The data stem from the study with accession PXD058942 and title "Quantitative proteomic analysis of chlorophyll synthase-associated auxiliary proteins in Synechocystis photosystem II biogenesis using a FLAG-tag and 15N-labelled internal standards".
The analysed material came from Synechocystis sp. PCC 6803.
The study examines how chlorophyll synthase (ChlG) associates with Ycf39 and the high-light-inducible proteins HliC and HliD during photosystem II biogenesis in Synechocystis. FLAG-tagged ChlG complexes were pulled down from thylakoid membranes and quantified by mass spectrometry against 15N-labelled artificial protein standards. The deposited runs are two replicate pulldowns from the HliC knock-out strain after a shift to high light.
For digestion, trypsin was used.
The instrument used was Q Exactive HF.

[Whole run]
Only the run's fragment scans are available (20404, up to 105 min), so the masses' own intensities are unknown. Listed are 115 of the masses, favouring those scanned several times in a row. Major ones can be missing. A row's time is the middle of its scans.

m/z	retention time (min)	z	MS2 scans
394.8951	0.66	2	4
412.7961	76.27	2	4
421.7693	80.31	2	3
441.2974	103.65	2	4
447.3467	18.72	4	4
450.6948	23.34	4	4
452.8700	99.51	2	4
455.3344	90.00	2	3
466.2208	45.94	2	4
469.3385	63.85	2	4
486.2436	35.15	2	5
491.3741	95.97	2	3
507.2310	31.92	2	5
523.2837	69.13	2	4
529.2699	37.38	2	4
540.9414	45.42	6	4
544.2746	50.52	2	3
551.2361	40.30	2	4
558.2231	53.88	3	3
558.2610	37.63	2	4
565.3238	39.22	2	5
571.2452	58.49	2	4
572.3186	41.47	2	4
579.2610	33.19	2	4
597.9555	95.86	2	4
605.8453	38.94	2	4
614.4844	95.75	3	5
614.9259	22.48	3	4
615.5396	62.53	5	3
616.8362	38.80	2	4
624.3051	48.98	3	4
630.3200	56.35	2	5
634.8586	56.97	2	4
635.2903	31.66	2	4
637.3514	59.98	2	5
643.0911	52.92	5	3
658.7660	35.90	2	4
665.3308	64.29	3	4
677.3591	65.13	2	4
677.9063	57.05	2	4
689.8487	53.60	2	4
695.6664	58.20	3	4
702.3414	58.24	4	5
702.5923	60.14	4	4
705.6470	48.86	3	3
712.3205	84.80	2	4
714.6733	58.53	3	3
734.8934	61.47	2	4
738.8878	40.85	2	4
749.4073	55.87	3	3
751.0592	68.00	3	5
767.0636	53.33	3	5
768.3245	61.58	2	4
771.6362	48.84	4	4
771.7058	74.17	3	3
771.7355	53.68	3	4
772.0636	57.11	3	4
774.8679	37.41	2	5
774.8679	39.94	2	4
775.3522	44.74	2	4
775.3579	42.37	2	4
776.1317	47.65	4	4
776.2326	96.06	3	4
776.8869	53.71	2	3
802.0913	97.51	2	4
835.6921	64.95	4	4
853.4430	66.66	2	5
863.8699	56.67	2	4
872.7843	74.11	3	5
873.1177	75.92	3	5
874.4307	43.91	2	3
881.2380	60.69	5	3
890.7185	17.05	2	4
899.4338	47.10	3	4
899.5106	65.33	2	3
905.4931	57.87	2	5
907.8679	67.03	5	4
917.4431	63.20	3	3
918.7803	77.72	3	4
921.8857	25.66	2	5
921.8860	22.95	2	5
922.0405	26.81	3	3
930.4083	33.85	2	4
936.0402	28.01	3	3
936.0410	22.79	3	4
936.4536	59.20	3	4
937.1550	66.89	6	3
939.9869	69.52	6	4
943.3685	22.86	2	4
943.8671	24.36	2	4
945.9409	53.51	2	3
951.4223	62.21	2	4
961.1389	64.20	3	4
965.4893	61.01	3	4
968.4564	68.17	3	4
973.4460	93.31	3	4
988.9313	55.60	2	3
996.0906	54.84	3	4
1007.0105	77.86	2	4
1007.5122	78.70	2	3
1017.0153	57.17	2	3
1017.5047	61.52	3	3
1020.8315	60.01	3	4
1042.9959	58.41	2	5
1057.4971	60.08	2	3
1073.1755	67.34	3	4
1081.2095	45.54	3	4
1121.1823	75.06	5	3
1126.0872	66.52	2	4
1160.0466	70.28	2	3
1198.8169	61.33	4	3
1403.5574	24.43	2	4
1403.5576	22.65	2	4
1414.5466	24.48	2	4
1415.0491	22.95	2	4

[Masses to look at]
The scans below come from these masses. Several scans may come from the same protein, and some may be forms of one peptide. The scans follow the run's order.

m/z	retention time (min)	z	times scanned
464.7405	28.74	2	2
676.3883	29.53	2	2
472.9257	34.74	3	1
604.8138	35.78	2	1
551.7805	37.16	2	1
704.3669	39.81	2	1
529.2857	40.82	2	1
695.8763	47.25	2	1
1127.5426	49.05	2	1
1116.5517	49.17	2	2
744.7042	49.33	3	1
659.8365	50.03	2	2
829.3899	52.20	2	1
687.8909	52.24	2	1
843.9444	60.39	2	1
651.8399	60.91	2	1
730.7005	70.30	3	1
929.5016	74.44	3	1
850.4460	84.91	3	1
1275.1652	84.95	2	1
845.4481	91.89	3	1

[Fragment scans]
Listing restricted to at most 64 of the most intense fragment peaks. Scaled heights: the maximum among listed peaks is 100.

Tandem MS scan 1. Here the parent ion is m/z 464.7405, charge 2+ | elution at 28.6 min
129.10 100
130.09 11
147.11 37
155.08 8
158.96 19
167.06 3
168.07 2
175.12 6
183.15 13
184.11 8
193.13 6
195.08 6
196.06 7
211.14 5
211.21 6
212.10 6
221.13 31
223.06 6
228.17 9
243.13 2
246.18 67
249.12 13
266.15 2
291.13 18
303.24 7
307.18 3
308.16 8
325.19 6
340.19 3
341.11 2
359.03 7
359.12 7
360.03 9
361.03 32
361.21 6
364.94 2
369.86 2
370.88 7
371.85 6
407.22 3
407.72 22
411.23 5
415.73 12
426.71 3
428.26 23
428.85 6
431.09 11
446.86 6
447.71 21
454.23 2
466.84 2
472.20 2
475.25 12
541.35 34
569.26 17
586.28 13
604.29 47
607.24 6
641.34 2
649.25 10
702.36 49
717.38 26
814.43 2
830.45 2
What it could be: {"NPLENDVK": "99%"}
Source protein: Chlorophyll a synthase (chlG, Q55145)
Fragment ions: [(129.10, "y1-H2O"), (130.09, "y1-NH3"), (147.11, "y1"), (184.11, "a2"), (195.08, "b2-NH3"), (212.10, "b2"), (228.17, "y2-H2O"), (246.18, "y2"), (307.18, "b3-H2O"), (308.16, "b3-NH3"), (325.19, "b3"), (340.19, "internal PLE"), (341.11, "internal END-H2O"), (359.12, "internal END"), (361.21, "y3"), (407.72, "y7(2+)"), (454.23, "b4"), (472.20, "internal LEND"), (475.25, "y4"), (569.26, "internal PLEND"), (586.28, "y5-H2O"), (604.29, "y5"), (717.38, "y6"), (814.43, "y7")]

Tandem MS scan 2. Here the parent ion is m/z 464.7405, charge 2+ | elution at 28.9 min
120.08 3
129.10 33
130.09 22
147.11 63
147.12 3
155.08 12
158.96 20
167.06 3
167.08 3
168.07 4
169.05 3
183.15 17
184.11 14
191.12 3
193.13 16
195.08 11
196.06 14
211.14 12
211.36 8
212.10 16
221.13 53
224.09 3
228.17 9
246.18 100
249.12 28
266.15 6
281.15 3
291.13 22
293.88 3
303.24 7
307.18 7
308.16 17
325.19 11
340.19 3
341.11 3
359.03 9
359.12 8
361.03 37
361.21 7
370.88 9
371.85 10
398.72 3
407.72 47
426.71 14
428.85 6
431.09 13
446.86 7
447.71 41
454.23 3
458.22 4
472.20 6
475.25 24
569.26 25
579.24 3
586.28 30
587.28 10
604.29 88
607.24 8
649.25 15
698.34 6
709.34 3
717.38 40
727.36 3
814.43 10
The same precursor as scan 1 and at about the same time. Shared peaks include that scan's y1, y2, y3, y4, y5, y6, y7 and y7(2+).
What it could be: {"NPLENDVK": "99%"}
Source protein: Chlorophyll a synthase (chlG, Q55145)
Fragment ions: [(129.10, "y1-H2O"), (130.09, "y1-NH3"), (147.11, "y1"), (183.15, "internal PL-CO"), (184.11, "a2"), (195.08, "b2-NH3"), (211.14, "internal PL"), (212.10, "b2"), (228.17, "y2-H2O"), (246.18, "y2"), (307.18, "b3-H2O"), (308.16, "b3-NH3"), (325.19, "b3"), (340.19, "internal PLE"), (341.11, "internal END-H2O"), (359.12, "internal END"), (361.21, "y3"), (398.72, "y7-H2O(2+)"), (407.72, "y7(2+)"), (454.23, "b4"), (458.22, "y4-NH3"), (472.20, "internal LEND"), (475.25, "y4"), (569.26, "internal PLEND"), (586.28, "y5-H2O"), (604.29, "y5"), (717.38, "y6"), (814.43, "y7")]

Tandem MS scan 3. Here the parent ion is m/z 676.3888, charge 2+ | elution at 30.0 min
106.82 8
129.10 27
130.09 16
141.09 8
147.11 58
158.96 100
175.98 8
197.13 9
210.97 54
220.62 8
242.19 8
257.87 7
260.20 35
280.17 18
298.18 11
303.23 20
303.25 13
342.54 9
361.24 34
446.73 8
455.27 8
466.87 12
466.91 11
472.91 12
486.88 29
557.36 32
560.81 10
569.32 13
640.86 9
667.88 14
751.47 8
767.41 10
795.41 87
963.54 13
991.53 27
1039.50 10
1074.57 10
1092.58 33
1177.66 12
What it could be: {"RIGQNPEPVTIK": "99%"}
Source protein: Photosystem I reaction center subunit II (psaD, P19569)
Fragment ions: [(129.10, "y1-H2O"), (130.09, "y1-NH3"), (147.11, "y1"), (197.13, "internal PV"), (242.19, "y2-H2O"), (260.20, "y2"), (280.17, "internal PVT-H2O"), (298.18, "internal PVT"), (361.24, "y3"), (446.73, "b8(2+)"), (455.27, "b4"), (557.36, "y5"), (569.32, "b5"), (667.88, "prec-NH3(2+)"), (767.41, "a7"), (795.41, "b7"), (963.54, "a9"), (991.53, "b9"), (1074.57, "b10-H2O"), (1092.58, "b10"), (1177.66, "y11-H2O")]

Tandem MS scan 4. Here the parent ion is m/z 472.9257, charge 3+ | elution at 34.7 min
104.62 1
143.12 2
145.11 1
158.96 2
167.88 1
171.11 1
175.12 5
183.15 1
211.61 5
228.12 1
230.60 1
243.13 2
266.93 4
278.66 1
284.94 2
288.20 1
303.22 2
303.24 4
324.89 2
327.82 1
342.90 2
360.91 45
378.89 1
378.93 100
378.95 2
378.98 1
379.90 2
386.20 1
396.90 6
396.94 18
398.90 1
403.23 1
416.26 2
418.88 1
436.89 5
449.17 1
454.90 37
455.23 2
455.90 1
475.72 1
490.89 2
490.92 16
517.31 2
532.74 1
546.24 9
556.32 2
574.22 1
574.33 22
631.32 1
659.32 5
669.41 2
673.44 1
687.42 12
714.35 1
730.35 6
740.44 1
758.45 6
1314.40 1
What it could be: {"KEQC(cam)LALGTQLR": "99%"}
Source protein: Photosystem I reaction center subunit II (psaD, P19569)
Fragment ions: [(175.12, "y1"), (278.66, "y5-H2O(2+)"), (288.20, "y2"), (386.20, "b3"), (416.26, "y3"), (517.31, "y4"), (546.24, "b4"), (556.32, "y5-H2O"), (574.33, "y5"), (659.32, "b5"), (669.41, "y6-H2O"), (687.42, "y6"), (730.35, "b6"), (740.44, "y7-H2O"), (758.45, "y7")]

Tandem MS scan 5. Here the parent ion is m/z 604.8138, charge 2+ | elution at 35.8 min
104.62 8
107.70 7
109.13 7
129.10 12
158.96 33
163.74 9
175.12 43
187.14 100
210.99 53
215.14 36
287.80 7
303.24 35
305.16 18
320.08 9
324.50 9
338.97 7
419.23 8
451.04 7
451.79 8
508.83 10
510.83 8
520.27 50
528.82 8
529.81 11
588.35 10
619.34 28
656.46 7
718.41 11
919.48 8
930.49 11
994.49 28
What it could be: {"TLEM(ox)VVTGTNK": "99%"}
Source protein: Small ribosomal subunit protein bS1B (rps1b, P74142)
Fragment ions: [(129.10, "y1-H2O"), (187.14, "a2"), (215.14, "b2"), (419.23, "y4"), (520.27, "y5"), (619.34, "y6"), (718.41, "y7"), (930.49, "y9-CH4SO"), (994.49, "y9")]

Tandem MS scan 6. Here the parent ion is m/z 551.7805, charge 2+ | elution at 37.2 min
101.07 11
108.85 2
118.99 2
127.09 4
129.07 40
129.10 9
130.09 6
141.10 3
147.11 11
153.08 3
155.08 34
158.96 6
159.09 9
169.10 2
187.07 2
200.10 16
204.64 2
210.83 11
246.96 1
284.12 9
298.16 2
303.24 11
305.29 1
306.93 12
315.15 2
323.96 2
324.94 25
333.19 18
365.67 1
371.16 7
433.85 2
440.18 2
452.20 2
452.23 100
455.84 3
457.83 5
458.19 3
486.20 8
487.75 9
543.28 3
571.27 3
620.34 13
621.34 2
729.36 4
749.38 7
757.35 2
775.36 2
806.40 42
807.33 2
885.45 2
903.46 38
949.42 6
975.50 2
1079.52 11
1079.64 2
What it could be: {"GAAPGESSIWK": "99%"}
Source protein: Chlorophyll a synthase (chlG, Q55145)
Fragment ions: [(101.07, "a2"), (127.09, "internal PG-CO"), (129.07, "b2"), (129.10, "y1-H2O"), (130.09, "y1-NH3"), (141.10, "internal AP-CO"), (147.11, "y1"), (155.08, "internal PG"), (159.09, "W immonium"), (169.10, "internal AP"), (187.07, "internal GE"), (200.10, "b3"), (284.12, "internal PGE"), (333.19, "y2"), (371.16, "internal PGES"), (452.23, "y8(2+)"), (458.19, "internal PGESS"), (487.75, "y9(2+)"), (571.27, "internal PGESSI"), (620.34, "y5"), (749.38, "y6"), (806.40, "y7"), (885.45, "y8-H2O"), (903.46, "y8")]

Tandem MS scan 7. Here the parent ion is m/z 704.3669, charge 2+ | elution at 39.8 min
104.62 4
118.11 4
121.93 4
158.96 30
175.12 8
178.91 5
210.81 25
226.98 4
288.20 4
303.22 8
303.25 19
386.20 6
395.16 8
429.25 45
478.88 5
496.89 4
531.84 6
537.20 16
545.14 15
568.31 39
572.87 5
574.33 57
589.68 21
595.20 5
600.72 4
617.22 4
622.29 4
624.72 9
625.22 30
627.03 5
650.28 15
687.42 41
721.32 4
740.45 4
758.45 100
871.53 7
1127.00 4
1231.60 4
Against scan 4, this peptide measures about 9.04 Da lighter. Recurring here: that scan's b3, y1, y2, y5, y6 and y7. Moved by the same mass: scan 4's b4 to 537.20, b5 to 650.28, b6 to 721.32.
What it could be: {"KEQC(triox)LALGTQLR": "90%"}
Source protein: Photosystem I reaction center subunit II (psaD, P19569)
Fragment ions: [(175.12, "y1"), (288.20, "y2"), (386.20, "b3"), (537.20, "b4"), (574.33, "y5"), (622.29, "a5"), (650.28, "b5"), (687.42, "y6"), (721.32, "b6"), (740.45, "y7-H2O"), (758.45, "y7"), (871.53, "y8")]

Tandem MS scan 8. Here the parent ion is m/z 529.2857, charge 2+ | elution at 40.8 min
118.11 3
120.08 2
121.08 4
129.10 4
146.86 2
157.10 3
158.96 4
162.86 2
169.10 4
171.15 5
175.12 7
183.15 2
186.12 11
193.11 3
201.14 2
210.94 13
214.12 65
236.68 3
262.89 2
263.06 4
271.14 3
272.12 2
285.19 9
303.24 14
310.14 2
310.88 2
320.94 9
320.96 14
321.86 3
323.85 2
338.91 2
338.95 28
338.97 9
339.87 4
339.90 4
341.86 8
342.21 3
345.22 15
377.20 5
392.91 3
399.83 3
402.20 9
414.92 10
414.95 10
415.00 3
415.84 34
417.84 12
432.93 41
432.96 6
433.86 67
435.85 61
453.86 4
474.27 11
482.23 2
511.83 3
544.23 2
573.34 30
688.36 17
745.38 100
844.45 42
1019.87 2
What it could be: {"GGVVGDVEGLR": "99%"}
Source protein: Small ribosomal subunit protein bS1B (rps1b, P74142)
Fragment ions: [(175.12, "y1"), (186.12, "a3"), (214.12, "b3"), (272.12, "internal VGD"), (345.22, "y3"), (474.27, "y4"), (573.34, "y5"), (688.36, "y6"), (745.38, "y7"), (844.45, "y8")]

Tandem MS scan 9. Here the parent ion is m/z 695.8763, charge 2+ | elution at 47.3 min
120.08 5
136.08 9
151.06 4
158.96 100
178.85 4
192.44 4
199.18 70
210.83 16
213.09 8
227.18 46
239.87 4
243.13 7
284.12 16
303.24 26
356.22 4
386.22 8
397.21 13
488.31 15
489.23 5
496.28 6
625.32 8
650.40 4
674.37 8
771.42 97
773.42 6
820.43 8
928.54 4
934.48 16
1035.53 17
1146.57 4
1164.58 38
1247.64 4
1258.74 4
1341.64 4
What it could be: {"ILETYPGELVEK": "99%"}
Source protein: Small ribosomal subunit protein bS1B (rps1b, P74142)
Fragment ions: [(136.08, "Y immonium"), (199.18, "a2"), (227.18, "b2"), (243.13, "internal LE"), (284.12, "internal PGE"), (356.22, "b3"), (386.22, "y7(2+)"), (397.21, "internal PGEL"), (488.31, "y4"), (496.28, "internal PGELV"), (625.32, "internal PGELVE"), (674.37, "y6"), (771.42, "y7"), (934.48, "y8"), (1035.53, "y9"), (1146.57, "y10-H2O"), (1164.58, "y10")]

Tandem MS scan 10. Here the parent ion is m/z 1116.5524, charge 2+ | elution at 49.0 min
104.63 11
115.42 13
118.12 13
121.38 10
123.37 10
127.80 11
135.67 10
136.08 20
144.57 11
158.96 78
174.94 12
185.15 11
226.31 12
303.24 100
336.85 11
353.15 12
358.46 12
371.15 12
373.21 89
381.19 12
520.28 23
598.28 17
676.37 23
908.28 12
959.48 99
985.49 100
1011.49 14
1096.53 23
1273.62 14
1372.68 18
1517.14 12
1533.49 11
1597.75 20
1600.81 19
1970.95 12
What it could be: {"VYPSGEVQYLHPADGVFPEK": "90%"}
Source protein: Photosystem I reaction center subunit II (psaD, P19569)
Fragment ions: [(136.08, "Y immonium"), (371.15, "internal PSGE"), (373.21, "y3"), (520.28, "y4"), (598.28, "internal PSGEVQ"), (676.37, "y6"), (959.48, "y9"), (985.49, "y18(2+)"), (1273.62, "b11"), (1372.68, "y12")]

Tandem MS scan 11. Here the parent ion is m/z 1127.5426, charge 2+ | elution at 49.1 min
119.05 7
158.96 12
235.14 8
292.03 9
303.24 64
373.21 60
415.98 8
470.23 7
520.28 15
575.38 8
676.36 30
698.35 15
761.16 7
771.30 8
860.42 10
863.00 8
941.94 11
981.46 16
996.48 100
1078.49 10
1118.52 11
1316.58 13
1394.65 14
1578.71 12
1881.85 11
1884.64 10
What it could be: {"VYPSGEVQYLHPADGVFPEK with a sodium ion in place of a proton (+21.982 Da); the site is not settled": "40%", "something unlisted": "60%"}
Source protein: Photosystem I reaction center subunit II (psaD, P19569), if the peptide is right
Fragment ions: [(235.14, "a2"), (373.21, "y3"), (470.23, "internal PSGEV"), (520.28, "y4"), (676.36, "y6"), (860.42, "b8"), (981.46, "y9"), (996.48, "y18(2+)"), (1118.52, "y10"), (1394.65, "y12"), (1578.71, "b14"), (1881.85, "b17")]

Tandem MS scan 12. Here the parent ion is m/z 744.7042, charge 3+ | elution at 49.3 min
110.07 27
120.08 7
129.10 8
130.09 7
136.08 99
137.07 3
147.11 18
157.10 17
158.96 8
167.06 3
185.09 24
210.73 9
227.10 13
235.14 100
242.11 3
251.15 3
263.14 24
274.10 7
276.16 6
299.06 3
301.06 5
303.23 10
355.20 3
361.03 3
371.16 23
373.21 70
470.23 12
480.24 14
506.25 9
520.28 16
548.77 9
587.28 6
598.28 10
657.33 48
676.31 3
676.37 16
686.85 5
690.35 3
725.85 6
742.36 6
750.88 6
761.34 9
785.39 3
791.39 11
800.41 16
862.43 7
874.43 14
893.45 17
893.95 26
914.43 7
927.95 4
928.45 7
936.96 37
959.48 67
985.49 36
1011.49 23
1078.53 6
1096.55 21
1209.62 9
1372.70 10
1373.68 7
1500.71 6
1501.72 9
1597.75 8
Same neutral mass as scan 10, in a different charge state and at about the same time. Recurring here: that scan's y3, y4, y6, y9, y12 and y18(2+).
What it could be: {"VYPSGEVQYLHPADGVFPEK": "99%"}
Source protein: Photosystem I reaction center subunit II (psaD, P19569)
Fragment ions: [(110.07, "H immonium"), (120.08, "F immonium"), (129.10, "y1-H2O"), (130.09, "y1-NH3"), (136.08, "Y immonium"), (147.11, "y1"), (157.10, "internal GV"), (185.09, "internal PS"), (227.10, "internal PE"), (235.14, "a2"), (242.11, "internal PSG"), (251.15, "internal LH"), (263.14, "b2"), (274.10, "internal SGE"), (276.16, "y2"), (355.20, "y3-H2O"), (371.16, "internal PSGE"), (373.21, "y3"), (470.23, "internal PSGEV"), (480.24, "y9(2+)"), (520.28, "y4"), (548.77, "y10(2+)"), (587.28, "internal PADGVF"), (598.28, "internal PSGEVQ"), (657.33, "y18(3+)"), (676.37, "y6"), (686.85, "y12(2+)"), (742.36, "y13-NH3(2+)"), (750.88, "y13(2+)"), (791.39, "y7"), (800.41, "y14(2+)"), (862.43, "y8"), (893.45, "y16(2+)"), (893.95, "y16(2+) iso1"), (927.95, "y17-H2O(2+)"), (928.45, "y17-NH3(2+)"), (936.96, "y17(2+)"), (959.48, "y9"), (985.49, "y18(2+)"), (1078.53, "y10-H2O"), (1096.55, "y10"), (1209.62, "y11"), (1372.70, "y12")]

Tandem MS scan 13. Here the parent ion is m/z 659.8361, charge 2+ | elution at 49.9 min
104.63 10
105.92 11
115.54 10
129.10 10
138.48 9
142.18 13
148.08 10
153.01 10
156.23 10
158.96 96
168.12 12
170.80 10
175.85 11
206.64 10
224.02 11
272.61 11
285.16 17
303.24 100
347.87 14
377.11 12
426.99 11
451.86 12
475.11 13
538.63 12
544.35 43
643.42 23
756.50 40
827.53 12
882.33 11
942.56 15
What it could be: {"DNM(ox)DALVGQVLK": "90%"}
Source protein: Small ribosomal subunit protein bS1B (rps1b, P74142)
Fragment ions: [(129.10, "y1-H2O"), (285.16, "internal VGQ"), (377.11, "b3"), (475.11, "b4-NH3"), (544.35, "y5"), (643.42, "y6"), (756.50, "y7"), (827.53, "y8"), (942.56, "y9")]

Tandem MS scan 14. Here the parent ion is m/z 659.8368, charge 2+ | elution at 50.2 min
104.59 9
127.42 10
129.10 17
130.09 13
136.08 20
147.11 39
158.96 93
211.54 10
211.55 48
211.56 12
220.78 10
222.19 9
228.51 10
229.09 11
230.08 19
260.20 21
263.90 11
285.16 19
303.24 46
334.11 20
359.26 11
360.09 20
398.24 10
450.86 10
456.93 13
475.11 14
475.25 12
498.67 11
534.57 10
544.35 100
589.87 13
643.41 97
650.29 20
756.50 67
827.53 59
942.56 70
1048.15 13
The same precursor as scan 13 and at about the same time. Shared peaks include that scan's y5, y6, y7, y8 and y9.
What it could be: {"DNM(ox)DALVGQVLK": "99%"}
Source protein: Small ribosomal subunit protein bS1B (rps1b, P74142)
Fragment ions: [(129.10, "y1-H2O"), (130.09, "y1-NH3"), (147.11, "y1"), (230.08, "b2"), (260.20, "y2"), (285.16, "internal VGQ"), (334.11, "internal M(ox)DA"), (359.26, "y3"), (360.09, "b3-NH3"), (398.24, "internal LVGQ"), (475.11, "b4-NH3"), (544.35, "y5"), (643.41, "y6"), (756.50, "y7"), (827.53, "y8"), (942.56, "y9")]

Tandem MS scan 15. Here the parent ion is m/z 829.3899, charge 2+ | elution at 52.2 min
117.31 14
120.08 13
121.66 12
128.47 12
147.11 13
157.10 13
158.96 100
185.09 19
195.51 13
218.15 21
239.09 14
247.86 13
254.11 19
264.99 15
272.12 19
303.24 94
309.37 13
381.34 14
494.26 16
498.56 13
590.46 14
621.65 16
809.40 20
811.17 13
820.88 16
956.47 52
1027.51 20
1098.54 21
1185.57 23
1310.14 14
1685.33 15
What it could be: {"PSSSNSAAFSLDEFAK": "99%"}
Source protein: Small ribosomal subunit protein bS1B (rps1b, P74142)
Fragment ions: [(120.08, "F immonium"), (147.11, "y1"), (157.10, "a2"), (185.09, "b2"), (218.15, "y2"), (254.11, "b3-H2O"), (272.12, "b3"), (494.26, "y4"), (809.40, "y7"), (820.88, "prec-NH3(2+)"), (956.47, "y8"), (1027.51, "y9"), (1098.54, "y10"), (1185.57, "y11")]

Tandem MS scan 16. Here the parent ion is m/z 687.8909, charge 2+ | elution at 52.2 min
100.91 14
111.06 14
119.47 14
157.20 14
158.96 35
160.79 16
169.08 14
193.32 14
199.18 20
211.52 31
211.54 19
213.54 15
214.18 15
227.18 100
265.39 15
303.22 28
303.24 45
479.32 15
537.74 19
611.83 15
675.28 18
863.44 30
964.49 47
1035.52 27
What it could be: {"LLLATGSNPLGYR": "90%"}
Source protein: Sll0586 protein (sll0586, Q55864)
Fragment ions: [(199.18, "a2"), (227.18, "b2"), (863.44, "y8"), (964.49, "y9"), (1035.52, "y10")]

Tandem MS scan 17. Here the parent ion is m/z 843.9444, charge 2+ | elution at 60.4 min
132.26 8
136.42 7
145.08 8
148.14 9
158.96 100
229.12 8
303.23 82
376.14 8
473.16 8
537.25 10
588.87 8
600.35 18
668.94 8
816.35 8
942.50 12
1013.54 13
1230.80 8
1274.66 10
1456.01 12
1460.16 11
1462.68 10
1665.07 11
What it could be: {"IDIANFALNDPNTIR": "90%"}
Source protein: Sll1306 protein (sll1306, P73597)
Fragment ions: [(229.12, "b2"), (600.35, "y5"), (942.50, "y8"), (1013.54, "y9"), (1274.66, "y11")]

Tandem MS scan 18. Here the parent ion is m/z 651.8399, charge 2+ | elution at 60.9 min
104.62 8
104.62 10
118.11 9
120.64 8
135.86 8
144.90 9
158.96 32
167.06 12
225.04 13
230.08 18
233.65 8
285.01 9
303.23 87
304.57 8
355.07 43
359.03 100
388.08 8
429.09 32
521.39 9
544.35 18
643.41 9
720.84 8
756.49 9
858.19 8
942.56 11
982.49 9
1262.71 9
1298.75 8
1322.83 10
Compared with scan 13, this peptide measures about 15.99 Da lighter. Recurring here: scan 13's y5, y6, y7 and y9.
What it could be: {"DNMDALVGQVLK": "90%"}
Source protein: Small ribosomal subunit protein bS1B (rps1b, P74142)
Fragment ions: [(230.08, "b2"), (544.35, "y5"), (643.41, "y6"), (756.49, "y7"), (942.56, "y9")]

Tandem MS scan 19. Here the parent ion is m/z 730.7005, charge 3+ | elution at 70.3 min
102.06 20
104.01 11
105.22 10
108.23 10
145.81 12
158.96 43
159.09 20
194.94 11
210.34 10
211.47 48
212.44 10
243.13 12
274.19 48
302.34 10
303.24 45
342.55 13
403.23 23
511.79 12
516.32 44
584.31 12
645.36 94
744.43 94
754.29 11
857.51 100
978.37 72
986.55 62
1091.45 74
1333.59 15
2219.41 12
What it could be: {"KDM(ox)VDDEELLELVELEVR": "99%"}
Source protein: Elongation factor Tu (tuf, P74227)
Fragment ions: [(102.06, "E immonium"), (243.13, "internal EL"), (274.19, "y2"), (403.23, "y3"), (516.32, "y4"), (645.36, "y5"), (744.43, "y6"), (857.51, "y7"), (978.37, "b8"), (986.55, "y8"), (1091.45, "b9"), (1333.59, "b11")]

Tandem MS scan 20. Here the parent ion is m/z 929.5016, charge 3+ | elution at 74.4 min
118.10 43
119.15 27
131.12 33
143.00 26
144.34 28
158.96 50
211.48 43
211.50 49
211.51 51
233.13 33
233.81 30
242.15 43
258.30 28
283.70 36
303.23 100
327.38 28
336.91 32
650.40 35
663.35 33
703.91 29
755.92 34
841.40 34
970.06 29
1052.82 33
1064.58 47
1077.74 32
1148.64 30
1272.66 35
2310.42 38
What it could be: {"IQPYGVFVEIEGVTGLLHVSQVSGTR as its M+1 isotope": "60%", "something unlisted": "40%"}
Source protein: Small ribosomal subunit protein bS1B (rps1b, P74142), if the peptide is right
Fragment ions: [(242.15, "b2"), (755.92, "y15(2+)"), (1064.58, "y20(2+)"), (1272.66, "y24(2+)")]

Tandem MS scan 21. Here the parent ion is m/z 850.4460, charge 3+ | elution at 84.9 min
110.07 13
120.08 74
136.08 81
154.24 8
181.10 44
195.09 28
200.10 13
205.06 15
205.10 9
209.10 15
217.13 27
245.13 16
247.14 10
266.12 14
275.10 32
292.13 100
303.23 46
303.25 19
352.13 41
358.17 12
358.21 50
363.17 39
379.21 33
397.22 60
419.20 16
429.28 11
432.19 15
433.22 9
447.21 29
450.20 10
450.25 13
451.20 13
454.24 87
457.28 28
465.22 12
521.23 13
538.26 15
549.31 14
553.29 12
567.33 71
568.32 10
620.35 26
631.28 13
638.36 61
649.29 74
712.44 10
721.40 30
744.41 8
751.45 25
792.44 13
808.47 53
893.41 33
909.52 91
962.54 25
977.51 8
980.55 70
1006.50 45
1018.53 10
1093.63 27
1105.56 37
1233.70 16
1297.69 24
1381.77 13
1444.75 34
What it could be: {"YQASAQPFLVFGM(ox)LATGLALGHAGI": "99%"}
Source protein: Chlorophyll a synthase (chlG, Q55145)
Fragment ions: [(110.07, "H immonium"), (120.08, "F immonium"), (136.08, "Y immonium"), (195.09, "internal GH"), (200.10, "internal QA"), (205.06, "internal GM(ox)"), (205.10, "internal FG"), (209.10, "internal HA"), (217.13, "internal PF-CO"), (245.13, "internal PF"), (266.12, "internal GHA"), (275.10, "b2-NH3"), (292.13, "b2"), (352.13, "internal FGM(ox)"), (358.17, "internal QASA"), (358.21, "internal PFL"), (363.17, "b3"), (379.21, "y4-H2O"), (397.22, "y4"), (432.19, "b4-H2O"), (450.20, "b4"), (451.20, "internal VFGM(ox)"), (454.24, "y5"), (457.28, "internal PFLV"), (465.22, "internal FGM(ox)L"), (521.23, "b5"), (567.33, "y6"), (631.28, "b6-H2O"), (638.36, "y7"), (649.29, "b6"), (751.45, "y8"), (808.47, "y9"), (893.41, "b8"), (909.52, "y10"), (962.54, "y11-H2O"), (980.55, "y11"), (1006.50, "b9"), (1093.63, "y12"), (1105.56, "b10"), (1233.70, "y14-CH4SO"), (1297.69, "y14")]

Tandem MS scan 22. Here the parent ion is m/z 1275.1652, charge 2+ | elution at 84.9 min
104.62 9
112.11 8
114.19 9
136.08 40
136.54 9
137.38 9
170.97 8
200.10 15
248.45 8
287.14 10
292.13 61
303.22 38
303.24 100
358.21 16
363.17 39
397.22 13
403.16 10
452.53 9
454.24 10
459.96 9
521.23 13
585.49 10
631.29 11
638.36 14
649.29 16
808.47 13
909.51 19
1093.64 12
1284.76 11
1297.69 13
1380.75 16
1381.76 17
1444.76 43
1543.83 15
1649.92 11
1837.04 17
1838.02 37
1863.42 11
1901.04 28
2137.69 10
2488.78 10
Same neutral mass as scan 21, at another charge and at about the same time. Shared peaks include that scan's b6, y4, y5, y7, y9, y10, y12 and y14.
What it could be: {"YQASAQPFLVFGM(ox)LATGLALGHAGI": "99%"}
Source protein: Chlorophyll a synthase (chlG, Q55145)
Fragment ions: [(136.08, "Y immonium"), (200.10, "internal QA"), (287.14, "internal QAS"), (292.13, "b2"), (358.21, "internal PFL"), (363.17, "b3"), (397.22, "y4"), (454.24, "y5"), (521.23, "b5"), (631.29, "b6-H2O"), (638.36, "y7"), (649.29, "b6"), (808.47, "y9"), (909.51, "y10"), (1093.64, "y12"), (1297.69, "y14"), (1380.75, "y15-CH4SO"), (1381.76, "y15-CH4SO iso1"), (1444.76, "y15"), (1543.83, "y16"), (1837.04, "y19-CH4SO"), (1901.04, "y19")]

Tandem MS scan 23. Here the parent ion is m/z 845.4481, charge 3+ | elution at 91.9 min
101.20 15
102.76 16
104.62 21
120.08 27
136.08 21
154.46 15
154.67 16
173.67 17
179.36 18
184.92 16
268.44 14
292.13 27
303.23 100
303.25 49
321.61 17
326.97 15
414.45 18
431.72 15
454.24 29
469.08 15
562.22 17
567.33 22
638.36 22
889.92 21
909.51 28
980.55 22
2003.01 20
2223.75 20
What it could be: {"YQASAQPFLVFGMLATGLALGHAGI as its M+1 isotope": "90%"}
Source protein: Chlorophyll a synthase (chlG, Q55145)
Fragment ions: [(120.08, "F immonium"), (136.08, "Y immonium"), (292.13, "b2"), (454.24, "y5"), (567.33, "y6"), (638.36, "y7"), (909.51, "y10"), (980.55, "y11")]

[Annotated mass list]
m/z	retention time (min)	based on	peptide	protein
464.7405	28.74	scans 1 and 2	NPLENDVK	chlG
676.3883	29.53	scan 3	RIGQNPEPVTIK	psaD
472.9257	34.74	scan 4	KEQC(cam)LALGTQLR	psaD
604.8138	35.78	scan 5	TLEM(ox)VVTGTNK	rps1b
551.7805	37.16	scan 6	GAAPGESSIWK	chlG
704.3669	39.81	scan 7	KEQC(triox)LALGTQLR	psaD
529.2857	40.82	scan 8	GGVVGDVEGLR	rps1b
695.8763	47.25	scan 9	ILETYPGELVEK	rps1b
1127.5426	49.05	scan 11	VYPSGEVQYLHPADGVFPEK and a sodium ion in place of a proton (+21.982 Da), position not fixed by the fragments (only a guess)	psaD, if the peptide is right
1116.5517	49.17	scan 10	VYPSGEVQYLHPADGVFPEK	psaD
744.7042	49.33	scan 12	VYPSGEVQYLHPADGVFPEK	psaD
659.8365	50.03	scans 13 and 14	DNM(ox)DALVGQVLK	rps1b
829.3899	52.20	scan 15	PSSSNSAAFSLDEFAK	rps1b
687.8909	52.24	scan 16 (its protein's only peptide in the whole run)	LLLATGSNPLGYR	Sll0586 protein (Q55864) (rests on one peptide)
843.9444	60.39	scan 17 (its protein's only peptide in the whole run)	IDIANFALNDPNTIR	Sll1306 protein (P73597) (rests on one peptide)
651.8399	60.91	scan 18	DNMDALVGQVLK	rps1b
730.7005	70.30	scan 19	KDM(ox)VDDEELLELVELEVR	tuf
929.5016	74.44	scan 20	IQPYGVFVEIEGVTGLLHVSQVSGTR as its M+1 isotope (uncertain)	rps1b, if the peptide is right
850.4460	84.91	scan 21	YQASAQPFLVFGM(ox)LATGLALGHAGI	chlG
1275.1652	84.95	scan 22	YQASAQPFLVFGM(ox)LATGLALGHAGI	chlG
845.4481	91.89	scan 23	YQASAQPFLVFGMLATGLALGHAGI as its M+1 isotope	chlG

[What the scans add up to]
- Scans 1, 2, 6, 21, 22 and 23: 3 peptides of Chlorophyll a synthase (chlG, Q55145). These scans cover residues 22-32 and 292-324 of its 324 residues.
- Scans 3, 4, 7, 10 and 12: 3 peptides of Photosystem I reaction center subunit II (psaD, P19569). These scans cover residues 62-73, 88-107 and 121-132 of its 141 residues. Scan 11 may belong here too.
- Scans 5, 8, 9, 13, 14, 15 and 18: 5 peptides of Small ribosomal subunit protein bS1B (rps1b, P74142). These scans cover residues 2-17, 118-139, 151-162 and 263-274 of its 305 residues. Scan 20 may belong here too.